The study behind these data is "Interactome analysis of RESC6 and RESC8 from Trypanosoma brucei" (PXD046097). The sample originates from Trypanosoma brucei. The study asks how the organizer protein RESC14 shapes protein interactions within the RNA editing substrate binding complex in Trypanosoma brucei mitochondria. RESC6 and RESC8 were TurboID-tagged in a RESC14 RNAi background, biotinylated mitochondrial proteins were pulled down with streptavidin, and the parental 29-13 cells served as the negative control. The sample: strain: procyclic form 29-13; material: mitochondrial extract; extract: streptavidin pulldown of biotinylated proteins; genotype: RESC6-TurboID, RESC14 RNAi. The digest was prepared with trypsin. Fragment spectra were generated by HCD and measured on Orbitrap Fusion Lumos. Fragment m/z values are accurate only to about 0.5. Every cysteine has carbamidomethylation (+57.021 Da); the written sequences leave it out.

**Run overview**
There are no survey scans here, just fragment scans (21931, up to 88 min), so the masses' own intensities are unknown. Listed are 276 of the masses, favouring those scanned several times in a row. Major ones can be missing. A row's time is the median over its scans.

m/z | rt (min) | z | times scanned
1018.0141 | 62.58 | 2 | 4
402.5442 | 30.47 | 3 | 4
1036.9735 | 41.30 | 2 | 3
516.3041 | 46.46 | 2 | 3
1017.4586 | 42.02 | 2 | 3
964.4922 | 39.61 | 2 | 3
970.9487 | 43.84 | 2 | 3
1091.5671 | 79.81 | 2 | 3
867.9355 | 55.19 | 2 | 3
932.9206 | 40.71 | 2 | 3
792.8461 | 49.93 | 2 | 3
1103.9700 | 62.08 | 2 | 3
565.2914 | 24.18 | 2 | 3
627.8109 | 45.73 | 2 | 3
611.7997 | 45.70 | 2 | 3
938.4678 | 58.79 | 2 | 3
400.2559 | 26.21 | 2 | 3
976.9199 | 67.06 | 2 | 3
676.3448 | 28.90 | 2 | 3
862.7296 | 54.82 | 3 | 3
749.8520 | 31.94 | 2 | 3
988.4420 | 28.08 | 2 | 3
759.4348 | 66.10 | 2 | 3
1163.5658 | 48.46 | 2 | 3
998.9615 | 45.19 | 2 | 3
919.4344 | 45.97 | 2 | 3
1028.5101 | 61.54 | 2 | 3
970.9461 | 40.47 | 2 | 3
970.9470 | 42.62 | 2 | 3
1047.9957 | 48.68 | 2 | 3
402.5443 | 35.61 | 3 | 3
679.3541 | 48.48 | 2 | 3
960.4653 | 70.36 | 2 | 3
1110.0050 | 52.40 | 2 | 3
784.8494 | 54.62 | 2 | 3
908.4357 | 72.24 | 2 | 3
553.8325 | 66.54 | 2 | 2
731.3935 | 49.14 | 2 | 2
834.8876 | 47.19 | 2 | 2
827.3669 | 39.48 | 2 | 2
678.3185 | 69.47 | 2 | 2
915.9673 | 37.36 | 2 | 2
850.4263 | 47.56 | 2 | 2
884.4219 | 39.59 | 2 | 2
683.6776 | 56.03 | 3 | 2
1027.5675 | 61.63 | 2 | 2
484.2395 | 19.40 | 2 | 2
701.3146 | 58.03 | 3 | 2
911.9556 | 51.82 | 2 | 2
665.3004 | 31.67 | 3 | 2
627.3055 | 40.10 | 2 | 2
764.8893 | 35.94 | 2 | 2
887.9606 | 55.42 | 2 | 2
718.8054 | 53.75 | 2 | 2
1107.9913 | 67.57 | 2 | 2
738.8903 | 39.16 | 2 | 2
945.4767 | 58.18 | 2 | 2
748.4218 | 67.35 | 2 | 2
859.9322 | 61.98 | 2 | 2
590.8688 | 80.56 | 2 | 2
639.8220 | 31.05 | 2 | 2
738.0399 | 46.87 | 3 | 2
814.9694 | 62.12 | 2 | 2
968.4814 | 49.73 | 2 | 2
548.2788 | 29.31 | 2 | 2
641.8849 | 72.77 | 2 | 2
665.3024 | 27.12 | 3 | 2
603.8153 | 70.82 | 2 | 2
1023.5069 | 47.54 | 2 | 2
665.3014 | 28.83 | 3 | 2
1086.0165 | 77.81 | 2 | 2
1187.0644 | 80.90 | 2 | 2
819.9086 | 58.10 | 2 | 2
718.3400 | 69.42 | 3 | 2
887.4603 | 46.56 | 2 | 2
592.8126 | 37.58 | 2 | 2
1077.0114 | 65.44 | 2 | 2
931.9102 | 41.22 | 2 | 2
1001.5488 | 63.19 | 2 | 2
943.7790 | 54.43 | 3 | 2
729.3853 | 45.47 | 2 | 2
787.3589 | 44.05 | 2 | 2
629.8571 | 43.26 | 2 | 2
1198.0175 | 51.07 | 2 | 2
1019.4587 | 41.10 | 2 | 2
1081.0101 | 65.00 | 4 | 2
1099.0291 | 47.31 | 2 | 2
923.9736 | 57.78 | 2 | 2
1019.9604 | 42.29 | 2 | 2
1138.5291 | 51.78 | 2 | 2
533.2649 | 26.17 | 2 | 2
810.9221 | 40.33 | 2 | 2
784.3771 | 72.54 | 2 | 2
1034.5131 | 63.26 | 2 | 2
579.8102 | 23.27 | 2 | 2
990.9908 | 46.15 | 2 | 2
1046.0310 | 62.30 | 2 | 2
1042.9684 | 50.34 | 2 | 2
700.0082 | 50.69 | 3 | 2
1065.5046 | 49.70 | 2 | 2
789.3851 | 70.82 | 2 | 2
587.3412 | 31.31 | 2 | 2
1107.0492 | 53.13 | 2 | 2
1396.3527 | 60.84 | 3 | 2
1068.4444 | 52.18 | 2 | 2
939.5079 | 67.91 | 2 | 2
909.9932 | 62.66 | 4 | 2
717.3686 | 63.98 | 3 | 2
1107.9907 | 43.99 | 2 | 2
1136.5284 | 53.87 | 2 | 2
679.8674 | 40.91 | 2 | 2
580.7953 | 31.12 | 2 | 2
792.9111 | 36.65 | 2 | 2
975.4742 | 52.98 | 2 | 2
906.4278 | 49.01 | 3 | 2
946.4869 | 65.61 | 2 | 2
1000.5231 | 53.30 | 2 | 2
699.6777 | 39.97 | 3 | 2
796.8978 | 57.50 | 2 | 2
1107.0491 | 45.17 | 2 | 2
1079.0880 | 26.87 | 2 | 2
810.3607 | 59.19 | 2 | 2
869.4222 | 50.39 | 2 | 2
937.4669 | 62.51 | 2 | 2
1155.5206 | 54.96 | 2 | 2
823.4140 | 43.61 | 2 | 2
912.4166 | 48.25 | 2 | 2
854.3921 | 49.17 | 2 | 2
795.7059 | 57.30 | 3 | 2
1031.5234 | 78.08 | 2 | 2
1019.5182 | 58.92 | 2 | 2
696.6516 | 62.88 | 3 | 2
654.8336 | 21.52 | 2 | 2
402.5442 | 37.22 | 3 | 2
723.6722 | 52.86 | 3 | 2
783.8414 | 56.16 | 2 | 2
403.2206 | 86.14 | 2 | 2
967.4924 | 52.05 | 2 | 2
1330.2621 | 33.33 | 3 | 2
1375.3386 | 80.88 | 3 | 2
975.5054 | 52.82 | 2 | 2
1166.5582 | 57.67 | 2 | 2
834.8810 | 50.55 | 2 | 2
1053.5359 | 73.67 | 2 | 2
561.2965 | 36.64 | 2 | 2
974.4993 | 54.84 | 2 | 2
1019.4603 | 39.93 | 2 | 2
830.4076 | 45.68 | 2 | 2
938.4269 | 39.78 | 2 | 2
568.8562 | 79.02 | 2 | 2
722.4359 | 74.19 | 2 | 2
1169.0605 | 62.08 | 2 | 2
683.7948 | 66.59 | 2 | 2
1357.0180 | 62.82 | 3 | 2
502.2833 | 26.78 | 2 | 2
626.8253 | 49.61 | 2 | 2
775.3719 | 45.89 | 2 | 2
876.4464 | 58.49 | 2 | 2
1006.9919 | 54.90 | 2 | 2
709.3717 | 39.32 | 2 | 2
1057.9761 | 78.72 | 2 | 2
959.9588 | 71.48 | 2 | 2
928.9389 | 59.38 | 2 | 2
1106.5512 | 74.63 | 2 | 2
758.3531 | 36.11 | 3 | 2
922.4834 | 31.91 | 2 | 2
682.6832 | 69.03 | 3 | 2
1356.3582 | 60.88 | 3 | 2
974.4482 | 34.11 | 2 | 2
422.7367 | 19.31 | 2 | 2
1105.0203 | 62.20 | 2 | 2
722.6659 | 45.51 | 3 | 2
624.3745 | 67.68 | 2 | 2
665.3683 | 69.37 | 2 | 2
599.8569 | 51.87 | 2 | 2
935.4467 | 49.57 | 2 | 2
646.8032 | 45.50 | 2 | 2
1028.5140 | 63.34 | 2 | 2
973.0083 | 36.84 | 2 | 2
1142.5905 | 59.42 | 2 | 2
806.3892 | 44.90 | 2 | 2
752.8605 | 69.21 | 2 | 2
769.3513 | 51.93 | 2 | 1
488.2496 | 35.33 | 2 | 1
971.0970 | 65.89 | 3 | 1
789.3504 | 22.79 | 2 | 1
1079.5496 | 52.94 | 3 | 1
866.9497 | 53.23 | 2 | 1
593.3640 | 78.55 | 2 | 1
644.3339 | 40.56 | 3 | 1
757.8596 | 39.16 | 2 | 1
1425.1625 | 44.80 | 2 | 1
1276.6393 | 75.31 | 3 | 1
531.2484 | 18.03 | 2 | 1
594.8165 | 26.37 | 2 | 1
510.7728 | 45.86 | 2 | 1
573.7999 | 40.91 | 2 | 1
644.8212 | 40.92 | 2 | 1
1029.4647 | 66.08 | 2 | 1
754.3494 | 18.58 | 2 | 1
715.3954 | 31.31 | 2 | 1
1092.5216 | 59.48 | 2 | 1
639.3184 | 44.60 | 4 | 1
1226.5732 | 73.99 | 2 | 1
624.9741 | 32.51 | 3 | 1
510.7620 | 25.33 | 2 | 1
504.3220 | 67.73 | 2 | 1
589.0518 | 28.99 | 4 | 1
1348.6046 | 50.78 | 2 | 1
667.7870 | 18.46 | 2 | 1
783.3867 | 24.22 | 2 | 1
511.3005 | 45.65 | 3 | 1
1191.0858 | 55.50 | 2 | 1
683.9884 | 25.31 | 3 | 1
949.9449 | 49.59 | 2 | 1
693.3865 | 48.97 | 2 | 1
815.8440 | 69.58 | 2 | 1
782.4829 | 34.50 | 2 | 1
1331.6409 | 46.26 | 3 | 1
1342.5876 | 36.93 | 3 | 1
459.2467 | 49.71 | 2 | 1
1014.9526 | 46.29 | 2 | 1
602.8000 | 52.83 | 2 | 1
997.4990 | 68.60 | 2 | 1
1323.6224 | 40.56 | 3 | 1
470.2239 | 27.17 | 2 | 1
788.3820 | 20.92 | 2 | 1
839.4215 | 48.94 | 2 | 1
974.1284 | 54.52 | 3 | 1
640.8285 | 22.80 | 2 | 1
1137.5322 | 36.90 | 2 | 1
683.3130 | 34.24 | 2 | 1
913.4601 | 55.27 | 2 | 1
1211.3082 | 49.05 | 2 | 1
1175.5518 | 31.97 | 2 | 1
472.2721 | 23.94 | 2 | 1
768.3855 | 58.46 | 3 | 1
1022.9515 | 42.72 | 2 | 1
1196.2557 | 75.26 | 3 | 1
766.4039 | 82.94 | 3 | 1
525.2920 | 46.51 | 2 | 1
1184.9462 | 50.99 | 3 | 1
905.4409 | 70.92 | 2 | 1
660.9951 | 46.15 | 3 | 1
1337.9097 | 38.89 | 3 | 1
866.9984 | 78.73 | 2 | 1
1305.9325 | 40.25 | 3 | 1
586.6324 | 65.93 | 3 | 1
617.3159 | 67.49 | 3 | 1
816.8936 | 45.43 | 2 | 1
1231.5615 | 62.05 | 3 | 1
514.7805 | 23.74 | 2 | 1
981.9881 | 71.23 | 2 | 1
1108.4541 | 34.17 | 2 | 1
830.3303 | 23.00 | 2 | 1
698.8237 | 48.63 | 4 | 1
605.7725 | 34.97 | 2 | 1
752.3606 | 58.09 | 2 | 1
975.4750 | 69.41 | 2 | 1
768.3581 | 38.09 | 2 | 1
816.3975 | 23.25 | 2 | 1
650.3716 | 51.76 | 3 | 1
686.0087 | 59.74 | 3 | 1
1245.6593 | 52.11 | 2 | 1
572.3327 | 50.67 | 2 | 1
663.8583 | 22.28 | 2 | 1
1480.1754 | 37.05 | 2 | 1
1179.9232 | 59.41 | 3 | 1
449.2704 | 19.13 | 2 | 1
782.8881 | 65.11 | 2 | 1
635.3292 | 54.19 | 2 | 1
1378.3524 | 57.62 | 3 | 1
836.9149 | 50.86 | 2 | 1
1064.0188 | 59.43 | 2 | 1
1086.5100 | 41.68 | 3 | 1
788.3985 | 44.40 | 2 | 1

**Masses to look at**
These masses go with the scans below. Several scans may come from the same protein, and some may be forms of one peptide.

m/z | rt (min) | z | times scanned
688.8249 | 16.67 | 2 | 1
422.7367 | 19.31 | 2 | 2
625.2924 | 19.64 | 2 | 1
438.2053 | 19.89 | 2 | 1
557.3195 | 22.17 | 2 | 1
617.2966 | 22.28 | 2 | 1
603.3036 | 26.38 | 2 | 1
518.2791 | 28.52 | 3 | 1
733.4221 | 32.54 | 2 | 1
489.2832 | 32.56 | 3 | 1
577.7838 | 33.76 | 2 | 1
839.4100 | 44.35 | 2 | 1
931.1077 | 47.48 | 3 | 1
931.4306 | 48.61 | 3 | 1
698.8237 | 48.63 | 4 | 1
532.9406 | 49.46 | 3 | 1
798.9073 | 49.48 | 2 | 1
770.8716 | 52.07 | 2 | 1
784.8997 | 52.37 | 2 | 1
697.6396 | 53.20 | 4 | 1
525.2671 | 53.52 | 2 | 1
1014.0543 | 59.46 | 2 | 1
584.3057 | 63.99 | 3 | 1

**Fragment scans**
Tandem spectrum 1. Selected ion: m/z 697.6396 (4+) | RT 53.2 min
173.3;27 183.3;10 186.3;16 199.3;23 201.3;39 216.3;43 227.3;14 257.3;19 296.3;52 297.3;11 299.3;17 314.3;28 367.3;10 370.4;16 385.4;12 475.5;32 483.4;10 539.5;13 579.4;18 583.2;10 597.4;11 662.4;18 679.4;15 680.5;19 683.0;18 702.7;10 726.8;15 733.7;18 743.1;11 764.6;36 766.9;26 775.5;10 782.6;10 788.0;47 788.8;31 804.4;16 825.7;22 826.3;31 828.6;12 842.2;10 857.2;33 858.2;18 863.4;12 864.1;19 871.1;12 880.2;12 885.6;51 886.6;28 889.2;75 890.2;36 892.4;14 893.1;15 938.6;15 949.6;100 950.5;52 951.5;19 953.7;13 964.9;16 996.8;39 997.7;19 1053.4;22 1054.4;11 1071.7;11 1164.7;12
Proposed sequence: LSLLANALSKPTLTSLSKPTGDM[+15.9949]VASR
Probability correct: 99%
Source protein: Gim5B protein (Tb09.211.2740, Q38DN0)
Ion assignments: 579.4 y5; 949.6 y9; 475.5 y9++; 539.5 y10++ +K; 1164.7 y11 +S; 683.0 y13++ +SL; 733.7 y14++ +T; 889.2 y17++ +PTL; 996.8 y19++ +SK; 1053.4 y20++ +L; 702.7 y20+++; 788.0 y23+++ +ANA; 825.7 y24+++ +L; 863.4 y25+++ +L; 892.4 y26+++ +S; 201.3 b2 +LS; 314.3 b3 +L; 183.3 b2-H2O; 296.3 b3-H2O; 173.3 a2; 950.5 y9 iso1

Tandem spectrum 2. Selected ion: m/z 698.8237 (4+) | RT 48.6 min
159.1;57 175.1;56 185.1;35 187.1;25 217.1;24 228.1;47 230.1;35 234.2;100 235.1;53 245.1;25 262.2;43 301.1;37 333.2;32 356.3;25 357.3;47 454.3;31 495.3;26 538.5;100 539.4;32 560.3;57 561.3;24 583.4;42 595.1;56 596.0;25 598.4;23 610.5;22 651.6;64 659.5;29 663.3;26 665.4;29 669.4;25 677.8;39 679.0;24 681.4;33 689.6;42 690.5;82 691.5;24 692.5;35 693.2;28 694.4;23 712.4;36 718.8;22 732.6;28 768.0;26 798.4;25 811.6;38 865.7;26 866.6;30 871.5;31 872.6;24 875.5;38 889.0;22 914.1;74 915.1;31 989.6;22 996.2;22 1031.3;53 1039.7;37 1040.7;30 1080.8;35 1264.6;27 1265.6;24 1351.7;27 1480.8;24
Proposed sequence: NFANGGAVAYPHIQ[+0.9840]SPYEYEEAAHR
Probability correct: 50%
Runners-up: NFAN[+0.9840]GGAVAYPHIQSPYEYEEAAHR (confidence 40%)
Same sequence; the site is what is uncertain.
Source protein: Uncharacterized protein (30M24.380, Q586P5)
Ion assignments for the leading candidate: 175.1 y1 +R; 454.3 y4 +AAH; 583.4 y5 +E; 712.4 y6 +E; 875.5 y7 +Y; 1264.6 y10 +PYE; 1351.7 y11 +S; 1480.8 y12 +Q[+0.9840]; 865.7 y14++ +HI; 996.2 y16++ +YP; 262.2 b2 +NF; 333.2 b3 +A; 245.1 b2-NH3; 234.2 a2; 1265.6 y10 iso1

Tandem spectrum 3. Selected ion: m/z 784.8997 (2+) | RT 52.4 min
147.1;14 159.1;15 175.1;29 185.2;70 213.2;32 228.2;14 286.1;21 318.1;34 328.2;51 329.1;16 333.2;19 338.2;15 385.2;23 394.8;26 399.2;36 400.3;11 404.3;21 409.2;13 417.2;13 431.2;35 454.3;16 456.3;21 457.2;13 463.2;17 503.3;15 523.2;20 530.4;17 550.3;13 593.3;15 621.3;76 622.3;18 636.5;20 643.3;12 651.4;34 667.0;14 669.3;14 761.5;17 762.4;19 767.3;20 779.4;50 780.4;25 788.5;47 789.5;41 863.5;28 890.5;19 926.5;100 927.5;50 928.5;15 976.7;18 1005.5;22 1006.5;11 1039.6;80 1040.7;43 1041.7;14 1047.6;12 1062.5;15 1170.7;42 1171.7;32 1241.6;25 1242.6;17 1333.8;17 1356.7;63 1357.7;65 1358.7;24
Proposed sequence: IVDAMLFQQNAYR
Probability correct: 99%
Source protein: Uncharacterized protein (30M24.380, Q586P5)
Ion assignments: 175.1 y1 +R; 338.2 y2 +Y; 409.2 y3 +A; 523.2 y4 +N; 651.4 y5 +Q; 779.4 y6 +Q; 926.5 y7 +F; 1039.6 y8 +L; 1170.7 y9 +M; 1241.6 y10 +A; 621.3 y10++; 1356.7 y11 +D; 213.2 b2 +IV; 328.2 b3 +D; 399.2 b4 +A; 530.4 b5 +M; 643.3 b6 +L; 185.2 a2; 890.5 a8; 762.4 a7 or y6-NH3; 400.3 b4 iso1; 780.4 y6 iso1; 927.5 y7 iso1; 1040.7 y8 iso1; 1171.7 y9 iso1; 1242.6 y10 iso1; 1357.7 y11 iso1

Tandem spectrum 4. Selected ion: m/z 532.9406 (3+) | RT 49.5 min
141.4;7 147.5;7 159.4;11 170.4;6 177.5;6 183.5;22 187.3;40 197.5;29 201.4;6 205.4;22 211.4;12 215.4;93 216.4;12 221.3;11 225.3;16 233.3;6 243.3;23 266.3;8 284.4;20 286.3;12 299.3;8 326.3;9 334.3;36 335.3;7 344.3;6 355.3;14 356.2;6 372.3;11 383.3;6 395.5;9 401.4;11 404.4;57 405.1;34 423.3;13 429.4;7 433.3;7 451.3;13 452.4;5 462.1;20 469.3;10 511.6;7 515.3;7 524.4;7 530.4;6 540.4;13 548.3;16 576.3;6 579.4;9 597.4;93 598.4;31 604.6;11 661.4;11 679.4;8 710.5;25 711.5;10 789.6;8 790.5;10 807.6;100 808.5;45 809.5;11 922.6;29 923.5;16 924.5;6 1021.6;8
Proposed sequence: ELFGEVDPLGGQAHK
Probability correct: 99%
Source protein: Uncharacterized protein (30M24.380, Q586P5)
Ion assignments: 284.4 y2 +HK; 355.3 y3 +A; 540.4 y5 +GQ; 597.4 y6 +G; 299.3 y6++; 710.5 y7 +L; 807.6 y8 +P; 404.4 y8++; 922.6 y9 +D; 462.1 y9++; 1021.6 y10 +V; 511.6 y10++; 604.6 y12++ +GE; 243.3 b2 +EL; 790.5 b7; 266.3 y2-H2O; 579.4 y6-H2O; 225.3 b2-H2O; 372.3 b3-H2O; 429.4 b4-H2O; 598.4 y6 iso1; 711.5 y7 iso1; 808.5 y8 iso1; 923.5 y9 iso1

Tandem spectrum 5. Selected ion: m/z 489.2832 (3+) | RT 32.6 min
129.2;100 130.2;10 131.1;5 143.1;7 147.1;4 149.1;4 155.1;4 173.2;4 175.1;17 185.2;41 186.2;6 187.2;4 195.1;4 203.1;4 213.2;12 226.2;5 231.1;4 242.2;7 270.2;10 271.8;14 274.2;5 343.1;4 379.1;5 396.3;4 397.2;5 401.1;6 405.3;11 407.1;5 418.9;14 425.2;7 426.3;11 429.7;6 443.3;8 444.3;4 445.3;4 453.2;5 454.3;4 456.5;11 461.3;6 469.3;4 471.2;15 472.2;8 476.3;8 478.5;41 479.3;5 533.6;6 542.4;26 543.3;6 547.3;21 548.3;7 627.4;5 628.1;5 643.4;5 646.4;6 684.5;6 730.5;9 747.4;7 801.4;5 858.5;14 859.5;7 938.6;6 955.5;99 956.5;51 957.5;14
Proposed sequence: VLGLKPGASTHMVR
Probability correct: 99%
Source protein: Chaperone protein DNAJ, putative (Tb07.15M23.340, Q57Y63)
Ion assignments: 175.1 y1 +R; 274.2 y2 +V; 405.3 y3 +M; 203.1 y3++; 271.8 y4++ +H; 643.4 y5 +T; 730.5 y6 +S; 801.4 y7 +A; 858.5 y8 +G; 955.5 y9 +P; 478.5 y9++; 627.4 y12++ +GLK; 418.9 y12+++; 456.5 y13+++ +L; 213.2 b2 +VL; 270.2 b3 +G; 646.4 b13++; 938.6 y9-NH3; 185.2 a2; 242.2 a3; 542.4 y10++ or y4; 859.5 y8 iso1; 956.5 y9 iso1

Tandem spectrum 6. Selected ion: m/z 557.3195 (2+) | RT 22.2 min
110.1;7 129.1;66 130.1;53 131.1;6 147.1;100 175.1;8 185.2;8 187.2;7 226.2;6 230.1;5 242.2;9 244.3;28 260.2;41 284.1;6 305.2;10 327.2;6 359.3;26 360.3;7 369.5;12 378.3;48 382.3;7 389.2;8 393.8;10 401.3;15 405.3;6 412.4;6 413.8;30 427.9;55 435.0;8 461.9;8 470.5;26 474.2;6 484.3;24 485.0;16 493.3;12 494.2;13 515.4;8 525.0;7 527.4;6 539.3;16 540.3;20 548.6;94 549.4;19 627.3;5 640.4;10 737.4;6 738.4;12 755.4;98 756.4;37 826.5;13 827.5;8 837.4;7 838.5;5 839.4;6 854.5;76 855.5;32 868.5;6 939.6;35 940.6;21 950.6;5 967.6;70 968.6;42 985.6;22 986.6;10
Proposed sequence: KPREEDVLK
Probability correct: 99%
Source protein: Chaperone protein DNAJ, putative (Tb07.15M23.340, Q57Y63)
Ion assignments: 147.1 y1 +K; 260.2 y2 +L; 359.3 y3 +V; 474.2 y4 +D; 985.6 y8; 226.2 b2 +KP; 382.3 b3 +R; 640.4 b5 +EE; 755.4 b6 +D; 378.3 b6++; 854.5 b7 +V; 427.9 b7++; 967.6 b8 +L; 129.1 y1-H2O; 242.2 y2-H2O; 494.2 b4-NH3; 737.4 b6-H2O; 738.4 b6-NH3; 837.4 b7-NH3; 950.6 b8-NH3; 826.5 a7; 484.3 b8++ or y8-H2O++; 493.3 b4-H2O or y8++; 548.6 precursor-H2O++; 360.3 y3 iso1; 756.4 b6 iso1; 855.5 b7 iso1; 968.6 b8 iso1; 986.6 y8 iso1

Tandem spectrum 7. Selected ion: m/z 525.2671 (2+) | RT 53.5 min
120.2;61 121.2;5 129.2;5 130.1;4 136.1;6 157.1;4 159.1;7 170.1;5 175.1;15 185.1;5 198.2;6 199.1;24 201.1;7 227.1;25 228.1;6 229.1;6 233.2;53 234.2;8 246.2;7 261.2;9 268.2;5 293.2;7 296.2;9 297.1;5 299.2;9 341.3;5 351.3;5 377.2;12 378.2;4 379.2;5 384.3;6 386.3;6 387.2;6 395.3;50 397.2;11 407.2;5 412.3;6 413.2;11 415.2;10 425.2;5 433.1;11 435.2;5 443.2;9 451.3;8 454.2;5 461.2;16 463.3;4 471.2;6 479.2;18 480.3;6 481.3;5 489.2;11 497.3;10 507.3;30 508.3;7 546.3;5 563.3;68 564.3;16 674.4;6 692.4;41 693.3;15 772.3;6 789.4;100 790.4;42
Proposed sequence: FLPEWMAR
Probability correct: 99%
Source protein: Chaperone protein DNAJ, putative (Tb07.15M23.340, Q57Y63)
Ion assignments: 175.1 y1 +R; 246.2 y2 +A; 377.2 y3 +M; 563.3 y4 +W; 692.4 y5 +E; 789.4 y6 +P; 395.3 y6++; 261.2 b2 +FL; 157.1 y1-H2O; 229.1 y2-NH3; 546.3 y4-NH3; 674.4 y5-H2O; 772.3 y6-NH3; 233.2 a2; 159.1 immonium W; 378.2 y3 iso1; 564.3 y4 iso1; 693.3 y5 iso1; 790.4 y6 iso1

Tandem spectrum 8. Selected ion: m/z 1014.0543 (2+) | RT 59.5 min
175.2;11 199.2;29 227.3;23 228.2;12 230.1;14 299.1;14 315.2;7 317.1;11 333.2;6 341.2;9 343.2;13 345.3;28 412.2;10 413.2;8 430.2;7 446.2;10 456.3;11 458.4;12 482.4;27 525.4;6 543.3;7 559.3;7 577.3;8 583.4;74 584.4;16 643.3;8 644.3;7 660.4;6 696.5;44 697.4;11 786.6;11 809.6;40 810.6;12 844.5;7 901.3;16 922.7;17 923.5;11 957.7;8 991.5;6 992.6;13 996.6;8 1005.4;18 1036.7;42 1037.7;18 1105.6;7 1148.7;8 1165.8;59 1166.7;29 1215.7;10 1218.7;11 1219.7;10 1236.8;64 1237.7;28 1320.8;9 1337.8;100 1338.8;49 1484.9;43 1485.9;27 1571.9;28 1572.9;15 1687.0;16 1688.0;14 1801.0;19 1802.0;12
Proposed sequence: ILNDSFTAENLLITHGLR
Probability correct: 99%
Source protein: Uncharacterized protein (30M24.380, Q586P5)
Ion assignments: 175.2 y1 +R; 345.3 y3 +GL; 482.4 y4 +H; 583.4 y5 +T; 696.5 y6 +I; 809.6 y7 +L; 922.7 y8 +L; 1036.7 y9 +N; 1165.8 y10 +E; 1236.8 y11 +A; 1337.8 y12 +T; 1484.9 y13 +F; 1571.9 y14 +S; 786.6 y14++; 1687.0 y15 +D; 1801.0 y16 +N; 901.3 y16++; 957.7 y17++ +L; 227.3 b2 +IL; 341.2 b3 +N; 456.3 b4 +D; 543.3 b5 +S; 991.5 b9; 1105.6 b10 +N; 1218.7 b11 +L; 1148.7 y10-NH3; 1320.8 y12-NH3; 660.4 y12-H2O++; 525.4 b5-H2O; 844.5 b8-H2O; 199.2 a2; 1005.4 precursor-H2O++; 584.4 y5 iso1; 697.4 y6 iso1; 810.6 y7 iso1; 923.5 y8 iso1; 1037.7 y9 iso1; 1166.7 y10 iso1; 1219.7 b11 iso1; 1237.7 y11 iso1; 1338.8 y12 iso1; 1485.9 y13 iso1; 1572.9 y14 iso1; 1688.0 y15 iso1; 1802.0 y16 iso1

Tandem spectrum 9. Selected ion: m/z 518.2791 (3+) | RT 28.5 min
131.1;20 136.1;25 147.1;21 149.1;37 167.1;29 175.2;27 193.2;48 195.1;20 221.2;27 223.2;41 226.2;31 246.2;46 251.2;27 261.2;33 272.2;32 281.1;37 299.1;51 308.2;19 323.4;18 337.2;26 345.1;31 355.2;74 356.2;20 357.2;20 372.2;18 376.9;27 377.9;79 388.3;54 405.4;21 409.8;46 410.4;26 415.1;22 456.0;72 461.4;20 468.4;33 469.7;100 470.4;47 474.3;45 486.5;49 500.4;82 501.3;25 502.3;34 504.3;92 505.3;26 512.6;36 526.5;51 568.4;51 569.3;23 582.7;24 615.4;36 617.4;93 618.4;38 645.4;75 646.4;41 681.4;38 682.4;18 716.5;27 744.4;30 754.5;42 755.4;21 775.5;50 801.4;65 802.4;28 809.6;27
Proposed sequence: RSTENGVGHLLQNK
Probability correct: 99%
Source protein: Uncharacterized protein (30M24.380, Q586P5)
Ion assignments: 147.1 y1 +K; 261.2 y2 +N; 131.1 y2++; 502.3 y4 +LQ; 615.4 y5 +L; 376.9 y6++ +H; 809.6 y7 +G; 405.4 y7++; 474.3 b4; 645.4 b6 +NG; 323.4 b6++; 744.4 b7 +V; 801.4 b8 +G; 526.5 b10++ +HL; 582.7 b11++ +L; 372.2 y3-NH3; 469.7 b9++ or b13+++; 512.6 precursor-H2O+++; 646.4 b6 iso1; 802.4 b8 iso1

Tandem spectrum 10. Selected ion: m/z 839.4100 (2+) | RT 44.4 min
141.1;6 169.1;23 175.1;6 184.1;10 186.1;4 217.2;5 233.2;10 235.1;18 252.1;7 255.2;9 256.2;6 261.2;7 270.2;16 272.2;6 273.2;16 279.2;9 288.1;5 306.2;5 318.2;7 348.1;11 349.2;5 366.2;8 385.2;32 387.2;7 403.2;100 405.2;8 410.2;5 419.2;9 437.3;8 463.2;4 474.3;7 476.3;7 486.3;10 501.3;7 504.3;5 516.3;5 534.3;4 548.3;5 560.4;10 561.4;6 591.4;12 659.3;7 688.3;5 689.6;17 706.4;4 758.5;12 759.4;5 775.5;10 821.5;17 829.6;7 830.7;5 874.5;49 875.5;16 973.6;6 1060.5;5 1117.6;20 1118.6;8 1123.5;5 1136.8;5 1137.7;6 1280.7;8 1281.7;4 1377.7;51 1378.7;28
Proposed sequence: GSGVPYGSVPADIESSR
Probability correct: 99%
Source protein: Chaperone protein DNAJ, putative (Tb07.15M23.340, Q57Y63)
Ion assignments: 175.1 y1 +R; 591.4 y5; 706.4 y6 +D; 874.5 y8 +PA; 973.6 y9 +V; 1060.5 y10 +S; 1117.6 y11 +G; 1280.7 y12 +Y; 1377.7 y13 +P; 689.6 y13++; 561.4 b6; 758.5 y15-H2O++; 184.1 b3-H2O; 273.2 a4; 875.5 y8 iso1; 1118.6 y11 iso1; 1281.7 y12 iso1; 1378.7 y13 iso1

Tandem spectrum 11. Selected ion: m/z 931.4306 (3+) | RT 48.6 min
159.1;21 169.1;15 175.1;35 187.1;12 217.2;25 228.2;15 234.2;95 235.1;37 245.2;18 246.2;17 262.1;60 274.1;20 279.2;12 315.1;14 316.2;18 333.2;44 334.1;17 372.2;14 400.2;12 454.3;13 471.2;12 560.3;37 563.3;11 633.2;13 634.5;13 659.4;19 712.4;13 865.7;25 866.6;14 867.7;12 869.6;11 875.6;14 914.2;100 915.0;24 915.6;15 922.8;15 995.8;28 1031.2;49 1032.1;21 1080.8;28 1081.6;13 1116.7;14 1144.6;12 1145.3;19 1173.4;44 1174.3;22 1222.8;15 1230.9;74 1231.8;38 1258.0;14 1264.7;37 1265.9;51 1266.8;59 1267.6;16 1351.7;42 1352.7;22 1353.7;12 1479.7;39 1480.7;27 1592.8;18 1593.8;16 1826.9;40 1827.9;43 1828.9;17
Proposed sequence: NFAN[+0.9840]GGAVAYPHIQSPYEYEEAAHR
Probability correct: 90%
Runners-up: NFANGGAVAYPHIQ[+0.9840]SPYEYEEAAHR (confidence 5%)
Same sequence; the site is what is uncertain.
Source protein: Uncharacterized protein (30M24.380, Q586P5)
Ion assignments for the leading candidate: 175.1 y1 +R; 454.3 y4 +AAH; 712.4 y6 +EE; 875.6 y7 +Y; 1264.7 y10 +PYE; 1351.7 y11 +S; 1479.7 y12 +Q; 1592.8 y13 +I; 865.7 y14++ +H; 1826.9 y15 +P; 914.2 y15++; 995.8 y16++ +Y; 1031.2 y17++ +A; 1080.8 y18++ +V; 1144.6 y20++ +GA; 1173.4 y21++ +G; 1230.9 y22++ +N[+0.9840]; 1265.9 y23++ +A; 262.1 b2 +NF; 333.2 b3 +A; 633.2 b7; 245.2 b2-NH3; 315.1 b3-H2O; 316.2 b3-NH3; 234.2 a2; 1352.7 y11 iso1; 1480.7 y12 iso1; 1593.8 y13 iso1; 1827.9 y15 iso1

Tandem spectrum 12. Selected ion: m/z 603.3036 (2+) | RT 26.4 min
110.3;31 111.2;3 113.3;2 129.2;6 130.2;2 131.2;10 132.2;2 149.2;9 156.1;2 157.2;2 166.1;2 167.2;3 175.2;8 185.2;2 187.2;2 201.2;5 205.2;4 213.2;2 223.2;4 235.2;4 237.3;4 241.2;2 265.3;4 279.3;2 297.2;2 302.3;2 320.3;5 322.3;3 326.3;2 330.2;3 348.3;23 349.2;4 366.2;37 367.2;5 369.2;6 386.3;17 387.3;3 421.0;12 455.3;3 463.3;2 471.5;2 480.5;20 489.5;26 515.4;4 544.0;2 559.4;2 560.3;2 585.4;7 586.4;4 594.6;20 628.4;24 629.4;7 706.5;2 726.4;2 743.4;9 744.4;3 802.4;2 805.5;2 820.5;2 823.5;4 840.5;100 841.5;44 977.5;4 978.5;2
Proposed sequence: EVHPDLEPNR
Probability correct: 99%
Source protein: Chaperone protein DNAJ, putative (Tb07.15M23.340, Q57Y63)
Ion assignments: 175.2 y1 +R; 386.3 y3 +PN; 515.4 y4 +E; 628.4 y5 +L; 743.4 y6 +D; 840.5 y7 +P; 421.0 y7++; 977.5 y8 +H; 489.5 y8++; 366.2 b3 +EVH; 463.3 b4 +P; 820.5 b7 +DLE; 369.2 y3-NH3; 726.4 y6-NH3; 823.5 y7-NH3; 480.5 y8-H2O++; 348.3 b3-H2O; 560.3 b5-H2O; 802.4 b7-H2O; 201.2 a2; 594.6 precursor-H2O++; 110.3 immonium H; 367.2 b3 iso1; 387.3 y3 iso1; 629.4 y5 iso1; 744.4 y6 iso1; 841.5 y7 iso1; 978.5 y8 iso1

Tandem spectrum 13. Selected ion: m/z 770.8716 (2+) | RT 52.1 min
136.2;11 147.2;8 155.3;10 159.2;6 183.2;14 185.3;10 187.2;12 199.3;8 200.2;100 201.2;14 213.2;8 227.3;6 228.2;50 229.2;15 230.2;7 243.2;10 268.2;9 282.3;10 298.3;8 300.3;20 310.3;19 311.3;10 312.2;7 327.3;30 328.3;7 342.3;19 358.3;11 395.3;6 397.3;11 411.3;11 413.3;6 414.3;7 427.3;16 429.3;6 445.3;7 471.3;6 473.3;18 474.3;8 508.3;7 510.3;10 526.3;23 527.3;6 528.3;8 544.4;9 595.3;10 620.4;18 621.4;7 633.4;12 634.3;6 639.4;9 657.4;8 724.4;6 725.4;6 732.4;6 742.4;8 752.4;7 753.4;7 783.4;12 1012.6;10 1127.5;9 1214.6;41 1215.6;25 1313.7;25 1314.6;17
Proposed sequence: NLVSDTQYFYYK
Probability correct: 99%
Source protein: Chaperone protein DNAJ, putative (Tb07.15M23.340, Q57Y63)
Ion assignments: 147.2 y1 +K; 473.3 y3 +YY; 620.4 y4 +F; 783.4 y5 +Y; 1012.6 y7 +TQ; 1127.5 y8 +D; 1214.6 y9 +S; 1313.7 y10 +V; 657.4 y10++; 228.2 b2 +NL; 327.3 b3 +V; 414.3 b4 +S; 397.3 b4-NH3; 200.2 a2; 310.3 y2 or b3-NH3; 136.2 immonium Y; 621.4 y4 iso1; 1215.6 y9 iso1; 1314.6 y10 iso1

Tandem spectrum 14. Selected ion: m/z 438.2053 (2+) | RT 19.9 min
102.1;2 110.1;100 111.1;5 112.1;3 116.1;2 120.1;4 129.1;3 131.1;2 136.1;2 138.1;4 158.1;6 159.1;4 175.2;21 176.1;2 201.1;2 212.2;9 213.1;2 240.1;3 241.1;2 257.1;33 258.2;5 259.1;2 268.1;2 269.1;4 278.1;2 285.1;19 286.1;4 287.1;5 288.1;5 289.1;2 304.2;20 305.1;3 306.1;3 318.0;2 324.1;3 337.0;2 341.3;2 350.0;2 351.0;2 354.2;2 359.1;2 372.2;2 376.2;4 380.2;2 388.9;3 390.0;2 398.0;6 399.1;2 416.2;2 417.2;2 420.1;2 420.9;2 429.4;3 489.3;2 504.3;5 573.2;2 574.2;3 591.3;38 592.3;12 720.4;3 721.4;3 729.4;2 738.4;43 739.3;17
Proposed sequence: HFSAEER
Probability correct: 99%
Source protein: Uncharacterized protein (30M24.380, Q586P5)
Ion assignments: 175.2 y1 +R; 304.2 y2 +E; 504.3 y4 +AE; 591.3 y5 +S; 738.4 y6 +F; 285.1 b2 +HF; 158.1 y1-NH3; 573.2 y5-H2O; 720.4 y6-H2O; 257.1 a2; 120.1 immonium F; 592.3 y5 iso1; 739.3 y6 iso1

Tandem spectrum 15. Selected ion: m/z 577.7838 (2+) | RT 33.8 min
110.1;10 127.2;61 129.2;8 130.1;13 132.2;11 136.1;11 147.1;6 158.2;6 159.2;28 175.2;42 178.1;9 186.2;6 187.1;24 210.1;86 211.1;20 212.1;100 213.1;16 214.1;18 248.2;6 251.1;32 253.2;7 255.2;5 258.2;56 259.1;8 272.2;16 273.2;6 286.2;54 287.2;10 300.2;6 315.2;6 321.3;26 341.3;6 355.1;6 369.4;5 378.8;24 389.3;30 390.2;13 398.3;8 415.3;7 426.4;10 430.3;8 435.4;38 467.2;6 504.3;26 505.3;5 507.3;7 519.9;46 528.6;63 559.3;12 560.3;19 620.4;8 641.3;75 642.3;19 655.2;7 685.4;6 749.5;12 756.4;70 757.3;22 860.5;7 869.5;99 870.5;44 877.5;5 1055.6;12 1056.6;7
Proposed sequence: VWLDHDVDR
Probability correct: 99%
Source protein: Uncharacterized protein (30M24.380, Q586P5)
Ion assignments: 175.2 y1 +R; 389.3 y3 +VD; 504.3 y4 +D; 641.3 y5 +H; 321.3 y5++; 756.4 y6 +D; 378.8 y6++; 869.5 y7 +L; 435.4 y7++; 1055.6 y8 +W; 528.6 y8++; 286.2 b2 +VW; 158.2 y1-NH3; 272.2 y2-H2O; 426.4 y7-H2O++; 258.2 a2; 110.1 immonium H; 159.2 immonium W; 505.3 y4 iso1; 642.3 y5 iso1; 757.3 y6 iso1; 870.5 y7 iso1; 1056.6 y8 iso1

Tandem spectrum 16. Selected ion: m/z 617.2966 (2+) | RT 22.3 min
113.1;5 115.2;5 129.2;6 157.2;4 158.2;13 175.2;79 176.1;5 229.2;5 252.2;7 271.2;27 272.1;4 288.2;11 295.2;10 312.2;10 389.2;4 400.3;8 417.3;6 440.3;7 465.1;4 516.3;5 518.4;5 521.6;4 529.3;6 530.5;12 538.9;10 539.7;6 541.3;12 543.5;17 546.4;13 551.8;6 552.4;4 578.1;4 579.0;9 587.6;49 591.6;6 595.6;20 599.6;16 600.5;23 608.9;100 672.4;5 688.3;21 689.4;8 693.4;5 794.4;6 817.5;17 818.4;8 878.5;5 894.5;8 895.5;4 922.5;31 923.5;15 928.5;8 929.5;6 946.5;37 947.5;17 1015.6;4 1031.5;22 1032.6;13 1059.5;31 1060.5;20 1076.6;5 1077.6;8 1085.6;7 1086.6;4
Proposed sequence: MREEFTQHR
Probability correct: 99%
Source protein: Uncharacterized protein (30M24.380, Q586P5)
Ion assignments: 175.2 y1 +R; 312.2 y2 +H; 440.3 y3 +Q; 541.3 y4 +T; 688.3 y5 +F; 817.5 y6 +E; 946.5 y7 +E; 551.8 y8++ +R; 288.2 b2 +MR; 417.3 b3 +E; 546.4 b4 +E; 693.4 b5 +F; 794.4 b6 +T; 922.5 b7 +Q; 1059.5 b8 +H; 530.5 b8++; 157.2 y1-H2O; 158.2 y1-NH3; 295.2 y2-NH3; 928.5 y7-H2O; 1085.6 y8-NH3; 271.2 b2-NH3; 529.3 b4-NH3; 389.2 a3; 518.4 a4; 894.5 a7; 1031.5 a8; 689.4 y5 iso1; 818.4 y6 iso1; 923.5 b7 iso1; 947.5 y7 iso1; 1060.5 b8 iso1; 1086.6 y8-NH3 iso1

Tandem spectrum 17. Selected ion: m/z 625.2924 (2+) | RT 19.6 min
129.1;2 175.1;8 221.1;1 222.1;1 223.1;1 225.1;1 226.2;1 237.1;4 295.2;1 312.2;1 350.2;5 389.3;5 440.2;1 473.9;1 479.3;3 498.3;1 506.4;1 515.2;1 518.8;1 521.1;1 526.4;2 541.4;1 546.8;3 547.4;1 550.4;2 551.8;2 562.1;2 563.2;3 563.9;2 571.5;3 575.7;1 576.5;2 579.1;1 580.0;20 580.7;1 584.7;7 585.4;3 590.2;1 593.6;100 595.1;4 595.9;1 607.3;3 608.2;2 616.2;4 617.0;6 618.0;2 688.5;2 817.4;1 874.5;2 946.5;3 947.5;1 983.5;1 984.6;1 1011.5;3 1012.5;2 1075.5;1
Against scan 16, this peptide measures about 15.99 Da heavier. Recurring here: that scan's y1, y7 and y8++.
Proposed sequence: M[+15.9949]REEFTQHR
Probability correct: 90%
Source protein: Uncharacterized protein (30M24.380, Q586P5)
Ion assignments: 175.1 y1 +R; 946.5 y7; 551.8 y8++ +R; 616.2 precursor-H2O++; 947.5 y7 iso1

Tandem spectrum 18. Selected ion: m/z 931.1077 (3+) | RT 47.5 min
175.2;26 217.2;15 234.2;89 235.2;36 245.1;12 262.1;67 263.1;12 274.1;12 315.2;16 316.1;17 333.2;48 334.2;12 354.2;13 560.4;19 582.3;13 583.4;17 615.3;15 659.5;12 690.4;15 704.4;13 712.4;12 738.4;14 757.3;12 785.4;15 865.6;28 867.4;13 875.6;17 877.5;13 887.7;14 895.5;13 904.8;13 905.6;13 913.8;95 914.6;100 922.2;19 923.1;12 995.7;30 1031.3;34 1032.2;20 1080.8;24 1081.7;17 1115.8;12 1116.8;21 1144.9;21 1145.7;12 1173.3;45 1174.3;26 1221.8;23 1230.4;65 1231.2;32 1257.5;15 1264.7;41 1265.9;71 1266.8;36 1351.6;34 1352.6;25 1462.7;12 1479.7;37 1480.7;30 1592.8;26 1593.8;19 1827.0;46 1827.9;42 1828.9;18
Against scan 11, the neutral mass is about 0.97 Da lighter. Shared peaks include scan 11's y15++, y16++, y17++, y18++, y20++, y21++, y22++ and y23++.
Proposed sequence: NFANGGAVAYPHIQSPYEYEEAAHR
Probability correct: 99%
Source protein: Uncharacterized protein (30M24.380, Q586P5)
Ion assignments: 175.2 y1 +R; 583.4 y5; 712.4 y6 +E; 875.6 y7 +Y; 1264.7 y10 +PYE; 1351.6 y11 +S; 1479.7 y12 +Q; 1592.8 y13 +I; 865.6 y14++ +H; 1827.0 y15 +P; 913.8 y15++; 995.7 y16++ +Y; 1031.3 y17++ +A; 1080.8 y18++ +V; 1144.9 y20++ +GA; 1173.3 y21++ +G; 1230.4 y22++ +N; 1265.9 y23++ +A; 262.1 b2 +NF; 333.2 b3 +A; 1462.7 y12-NH3; 245.1 b2-NH3; 315.2 b3-H2O; 316.1 b3-NH3; 615.3 b7-NH3; 785.4 b9-NH3; 234.2 a2; 1352.6 y11 iso1; 1480.7 y12 iso1; 1593.8 y13 iso1; 1827.9 y15 iso1

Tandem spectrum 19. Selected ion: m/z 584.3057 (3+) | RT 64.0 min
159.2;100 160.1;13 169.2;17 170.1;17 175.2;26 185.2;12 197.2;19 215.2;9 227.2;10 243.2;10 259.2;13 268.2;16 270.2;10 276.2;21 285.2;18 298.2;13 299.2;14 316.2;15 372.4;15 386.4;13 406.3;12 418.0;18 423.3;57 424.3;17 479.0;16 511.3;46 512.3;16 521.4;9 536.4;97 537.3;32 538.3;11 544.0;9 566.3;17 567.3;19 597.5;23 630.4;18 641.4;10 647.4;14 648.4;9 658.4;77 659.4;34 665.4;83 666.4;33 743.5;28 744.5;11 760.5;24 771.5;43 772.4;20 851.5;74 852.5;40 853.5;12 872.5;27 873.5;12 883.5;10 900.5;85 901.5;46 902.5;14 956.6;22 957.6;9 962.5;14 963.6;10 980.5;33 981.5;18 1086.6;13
Proposed sequence: QRPEFLEWELFTR
Probability correct: 99%
Source protein: Uncharacterized protein (30M24.380, Q586P5)
Ion assignments: 175.2 y1 +R; 276.2 y2 +T; 423.3 y3 +F; 536.4 y4 +L; 665.4 y5 +E; 851.5 y6 +W; 980.5 y7 +E; 285.2 b2 +QR; 511.3 b4 +PE; 658.4 b5 +F; 771.5 b6 +L; 386.4 b6++; 900.5 b7 +E; 1086.6 b8 +W; 544.0 b8++; 259.2 y2-NH3; 406.3 y3-NH3; 647.4 y5-H2O; 962.5 y7-H2O; 268.2 b2-NH3; 641.4 b5-NH3; 630.4 a5; 159.2 immonium W; 424.3 y3 iso1; 512.3 b4 iso1; 537.3 y4 iso1; 659.4 b5 iso1; 666.4 y5 iso1; 772.4 b6 iso1; 852.5 y6 iso1; 901.5 b7 iso1; 963.6 y7-H2O iso1; 981.5 y7 iso1

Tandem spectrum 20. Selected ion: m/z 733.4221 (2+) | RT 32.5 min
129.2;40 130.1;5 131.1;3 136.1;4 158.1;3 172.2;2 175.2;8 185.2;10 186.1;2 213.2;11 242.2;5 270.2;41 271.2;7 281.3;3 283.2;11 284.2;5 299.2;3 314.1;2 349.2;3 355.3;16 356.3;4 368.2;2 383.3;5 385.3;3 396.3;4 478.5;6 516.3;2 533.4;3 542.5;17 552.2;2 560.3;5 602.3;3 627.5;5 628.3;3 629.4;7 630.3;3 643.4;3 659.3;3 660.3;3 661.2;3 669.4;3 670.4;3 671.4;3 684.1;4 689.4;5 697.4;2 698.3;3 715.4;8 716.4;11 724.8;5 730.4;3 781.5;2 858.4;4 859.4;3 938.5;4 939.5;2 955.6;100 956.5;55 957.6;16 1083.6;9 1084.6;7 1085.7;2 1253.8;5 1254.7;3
The same neutral mass as scan 5, in a different charge state and at about the same time. The peaks in common include scan 5's b3, y1, y5, y6, y8, y9, y9++ and y12++.
Proposed sequence: VLGLKPGASTHMVR
Probability correct: 99%
Source protein: Chaperone protein DNAJ, putative (Tb07.15M23.340, Q57Y63)
Ion assignments: 175.2 y1 +R; 643.4 y5; 730.4 y6 +S; 858.4 y8 +GA; 955.6 y9 +P; 478.5 y9++; 1083.6 y10 +K; 542.5 y10++; 1253.8 y12 +GL; 627.5 y12++; 684.1 y13++ +L; 213.2 b2 +VL; 270.2 b3 +G; 383.3 b4 +L; 158.1 y1-NH3; 938.5 y9-NH3; 185.2 a2; 242.2 a3; 355.3 a4; 859.4 y8 iso1; 939.5 y9-NH3 iso1; 956.5 y9 iso1; 1084.6 y10 iso1; 1254.7 y12 iso1

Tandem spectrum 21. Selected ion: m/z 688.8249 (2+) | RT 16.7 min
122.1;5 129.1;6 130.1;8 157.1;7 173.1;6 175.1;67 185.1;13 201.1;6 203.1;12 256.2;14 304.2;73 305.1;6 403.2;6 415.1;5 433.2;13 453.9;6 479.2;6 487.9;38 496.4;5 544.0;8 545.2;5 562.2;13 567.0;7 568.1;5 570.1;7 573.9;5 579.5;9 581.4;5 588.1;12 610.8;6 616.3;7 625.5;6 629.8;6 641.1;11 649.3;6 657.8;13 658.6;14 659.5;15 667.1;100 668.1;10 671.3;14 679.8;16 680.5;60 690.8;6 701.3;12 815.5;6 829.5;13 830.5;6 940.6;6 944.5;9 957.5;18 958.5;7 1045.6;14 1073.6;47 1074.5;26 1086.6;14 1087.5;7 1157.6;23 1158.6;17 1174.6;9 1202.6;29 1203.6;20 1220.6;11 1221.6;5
Proposed sequence: TTAEQQREEER
Probability correct: 99%
Source protein: Uncharacterized protein (30M24.380, Q586P5)
Ion assignments: 304.2 y2 +ER; 433.2 y3 +E; 562.2 y4 +E; 487.9 y7++ +QQR; 1174.6 y9 +AE; 588.1 y9++; 203.1 b2 +TT; 403.2 b4 +AE; 659.5 b6 +QQ; 815.5 b7 +R; 944.5 b8 +E; 1073.6 b9 +E; 1202.6 b10 +E; 157.1 y1-H2O; 701.3 y5-NH3; 829.5 y6-NH3; 957.5 y7-NH3; 1086.6 y8-NH3; 1157.6 y9-NH3; 185.1 b2-H2O; 256.2 b3-H2O; 1045.6 a9; 175.1 y1 or a2; 679.8 precursor-H2O++; 830.5 y6-NH3 iso1; 958.5 y7-NH3 iso1; 1074.5 b9 iso1; 1087.5 y8-NH3 iso1; 1158.6 y9-NH3 iso1; 1203.6 b10 iso1

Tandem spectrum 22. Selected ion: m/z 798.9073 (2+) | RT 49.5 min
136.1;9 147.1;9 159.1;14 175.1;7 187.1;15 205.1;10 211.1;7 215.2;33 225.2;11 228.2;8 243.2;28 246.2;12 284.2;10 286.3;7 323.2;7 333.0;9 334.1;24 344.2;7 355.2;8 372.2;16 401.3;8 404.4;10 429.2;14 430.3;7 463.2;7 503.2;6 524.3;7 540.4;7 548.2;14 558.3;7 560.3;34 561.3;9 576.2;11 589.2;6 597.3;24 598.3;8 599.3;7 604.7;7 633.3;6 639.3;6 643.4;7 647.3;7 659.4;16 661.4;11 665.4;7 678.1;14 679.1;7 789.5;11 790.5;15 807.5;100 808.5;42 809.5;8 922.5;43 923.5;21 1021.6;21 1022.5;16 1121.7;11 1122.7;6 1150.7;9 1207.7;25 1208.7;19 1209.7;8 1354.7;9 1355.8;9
The same neutral mass as scan 4, in a different charge state and at about the same time. Shared peaks include that scan's y2, y3, y5, y6, y8, y8++, y9 and y10.
Proposed sequence: ELFGEVDPLGGQAHK
Probability correct: 99%
Source protein: Uncharacterized protein (30M24.380, Q586P5)
Ion assignments: 147.1 y1 +K; 284.2 y2 +H; 355.2 y3 +A; 540.4 y5 +GQ; 597.3 y6 +G; 807.5 y8 +PL; 404.4 y8++; 922.5 y9 +D; 1021.6 y10 +V; 1150.7 y11 +E; 1207.7 y12 +G; 1354.7 y13 +F; 678.1 y13++; 243.2 b2 +EL; 576.2 b5 +FGE; 225.2 b2-H2O; 372.2 b3-H2O; 429.2 b4-H2O; 558.3 b5-H2O; 215.2 a2; 548.2 a5; 647.3 a6; 598.3 y6 iso1; 808.5 y8 iso1; 923.5 y9 iso1; 1022.5 y10 iso1; 1208.7 y12 iso1; 1355.8 y13 iso1

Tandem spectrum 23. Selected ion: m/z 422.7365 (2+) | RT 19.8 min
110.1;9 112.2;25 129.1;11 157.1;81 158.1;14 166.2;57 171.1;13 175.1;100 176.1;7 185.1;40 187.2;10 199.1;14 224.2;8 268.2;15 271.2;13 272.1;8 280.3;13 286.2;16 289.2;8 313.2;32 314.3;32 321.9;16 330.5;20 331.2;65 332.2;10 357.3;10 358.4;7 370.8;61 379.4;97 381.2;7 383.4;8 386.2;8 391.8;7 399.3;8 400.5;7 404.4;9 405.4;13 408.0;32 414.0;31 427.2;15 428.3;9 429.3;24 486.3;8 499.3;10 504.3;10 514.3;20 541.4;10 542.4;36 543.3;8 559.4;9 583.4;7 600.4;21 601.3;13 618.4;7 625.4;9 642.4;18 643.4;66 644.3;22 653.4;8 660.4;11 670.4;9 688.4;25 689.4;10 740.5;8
Proposed sequence: SPTIDRR
Probability correct: 99%
Source protein: Chaperone protein DNAJ, putative (Tb07.15M23.340, Q57Y63)
Ion assignments: 175.1 y1 +R; 331.2 y2 +R; 559.4 y4 +ID; 280.3 y4++; 660.4 y5 +T; 379.4 y6++ +P; 185.1 b2 +SP; 286.2 b3 +T; 399.3 b4 +I; 514.3 b5 +D; 670.4 b6 +R; 313.2 y2-H2O; 429.3 y3-NH3; 541.4 y4-H2O; 740.5 y6-NH3; 268.2 b3-H2O; 381.2 b4-H2O; 653.4 b6-NH3; 157.1 a2; 486.3 a5; 642.4 y5-H2O or a6; 414.0 precursor-H2O++

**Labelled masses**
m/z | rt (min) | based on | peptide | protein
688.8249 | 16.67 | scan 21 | TTAEQQREEER | 30M24.380
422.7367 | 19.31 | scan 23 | SPTIDRR | Tb07.15M23.340
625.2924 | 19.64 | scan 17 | M[+15.9949]REEFTQHR | 30M24.380
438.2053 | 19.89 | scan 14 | HFSAEER | 30M24.380
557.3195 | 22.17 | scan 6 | KPREEDVLK | Tb07.15M23.340
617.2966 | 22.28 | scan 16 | MREEFTQHR | 30M24.380
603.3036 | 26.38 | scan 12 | EVHPDLEPNR | Tb07.15M23.340
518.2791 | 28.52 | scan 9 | RSTENGVGHLLQNK | 30M24.380
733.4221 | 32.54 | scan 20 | VLGLKPGASTHMVR | Tb07.15M23.340
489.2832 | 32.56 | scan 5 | VLGLKPGASTHMVR | Tb07.15M23.340
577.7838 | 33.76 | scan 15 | VWLDHDVDR | 30M24.380
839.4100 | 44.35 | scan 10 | GSGVPYGSVPADIESSR | Tb07.15M23.340
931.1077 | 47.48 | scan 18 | NFANGGAVAYPHIQSPYEYEEAAHR | 30M24.380
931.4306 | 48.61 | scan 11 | NFAN[+0.9840]GGAVAYPHIQSPYEYEEAAHR (site uncertain) | 30M24.380
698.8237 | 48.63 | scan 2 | NFANGGAVAYPHIQ[+0.9840]SPYEYEEAAHR (site uncertain) | 30M24.380
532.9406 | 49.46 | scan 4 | ELFGEVDPLGGQAHK | 30M24.380
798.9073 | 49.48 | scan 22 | ELFGEVDPLGGQAHK | 30M24.380
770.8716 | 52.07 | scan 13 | NLVSDTQYFYYK | Tb07.15M23.340
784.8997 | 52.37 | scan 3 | IVDAMLFQQNAYR | 30M24.380
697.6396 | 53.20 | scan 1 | LSLLANALSKPTLTSLSKPTGDM[+15.9949]VASR | Gim5B protein (Q38DN0)
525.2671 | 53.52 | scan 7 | FLPEWMAR | Tb07.15M23.340
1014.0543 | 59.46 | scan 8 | ILNDSFTAENLLITHGLR | 30M24.380
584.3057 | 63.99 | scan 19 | QRPEFLEWELFTR | 30M24.380

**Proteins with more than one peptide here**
- Scans 2, 3, 4, 8, 9, 11, 14, 15, 16, 17, 18, 19, 21 and 22: 10 peptides of Uncharacterized protein (30M24.380, Q586P5). These scans cover residues 79-93, 111-135, 137-154, 245-262, 365-375, 407-419, 433-446, 524-536 and 691-697 of its 1181 residues.
- Scans 5, 6, 7, 10, 12, 13, 20 and 23: 7 peptides of Chaperone protein DNAJ, putative (Tb07.15M23.340, Q57Y63). These scans cover residues 25-41, 45-53, 81-94, 103-112, 132-138 and 141-160 of its 257 residues.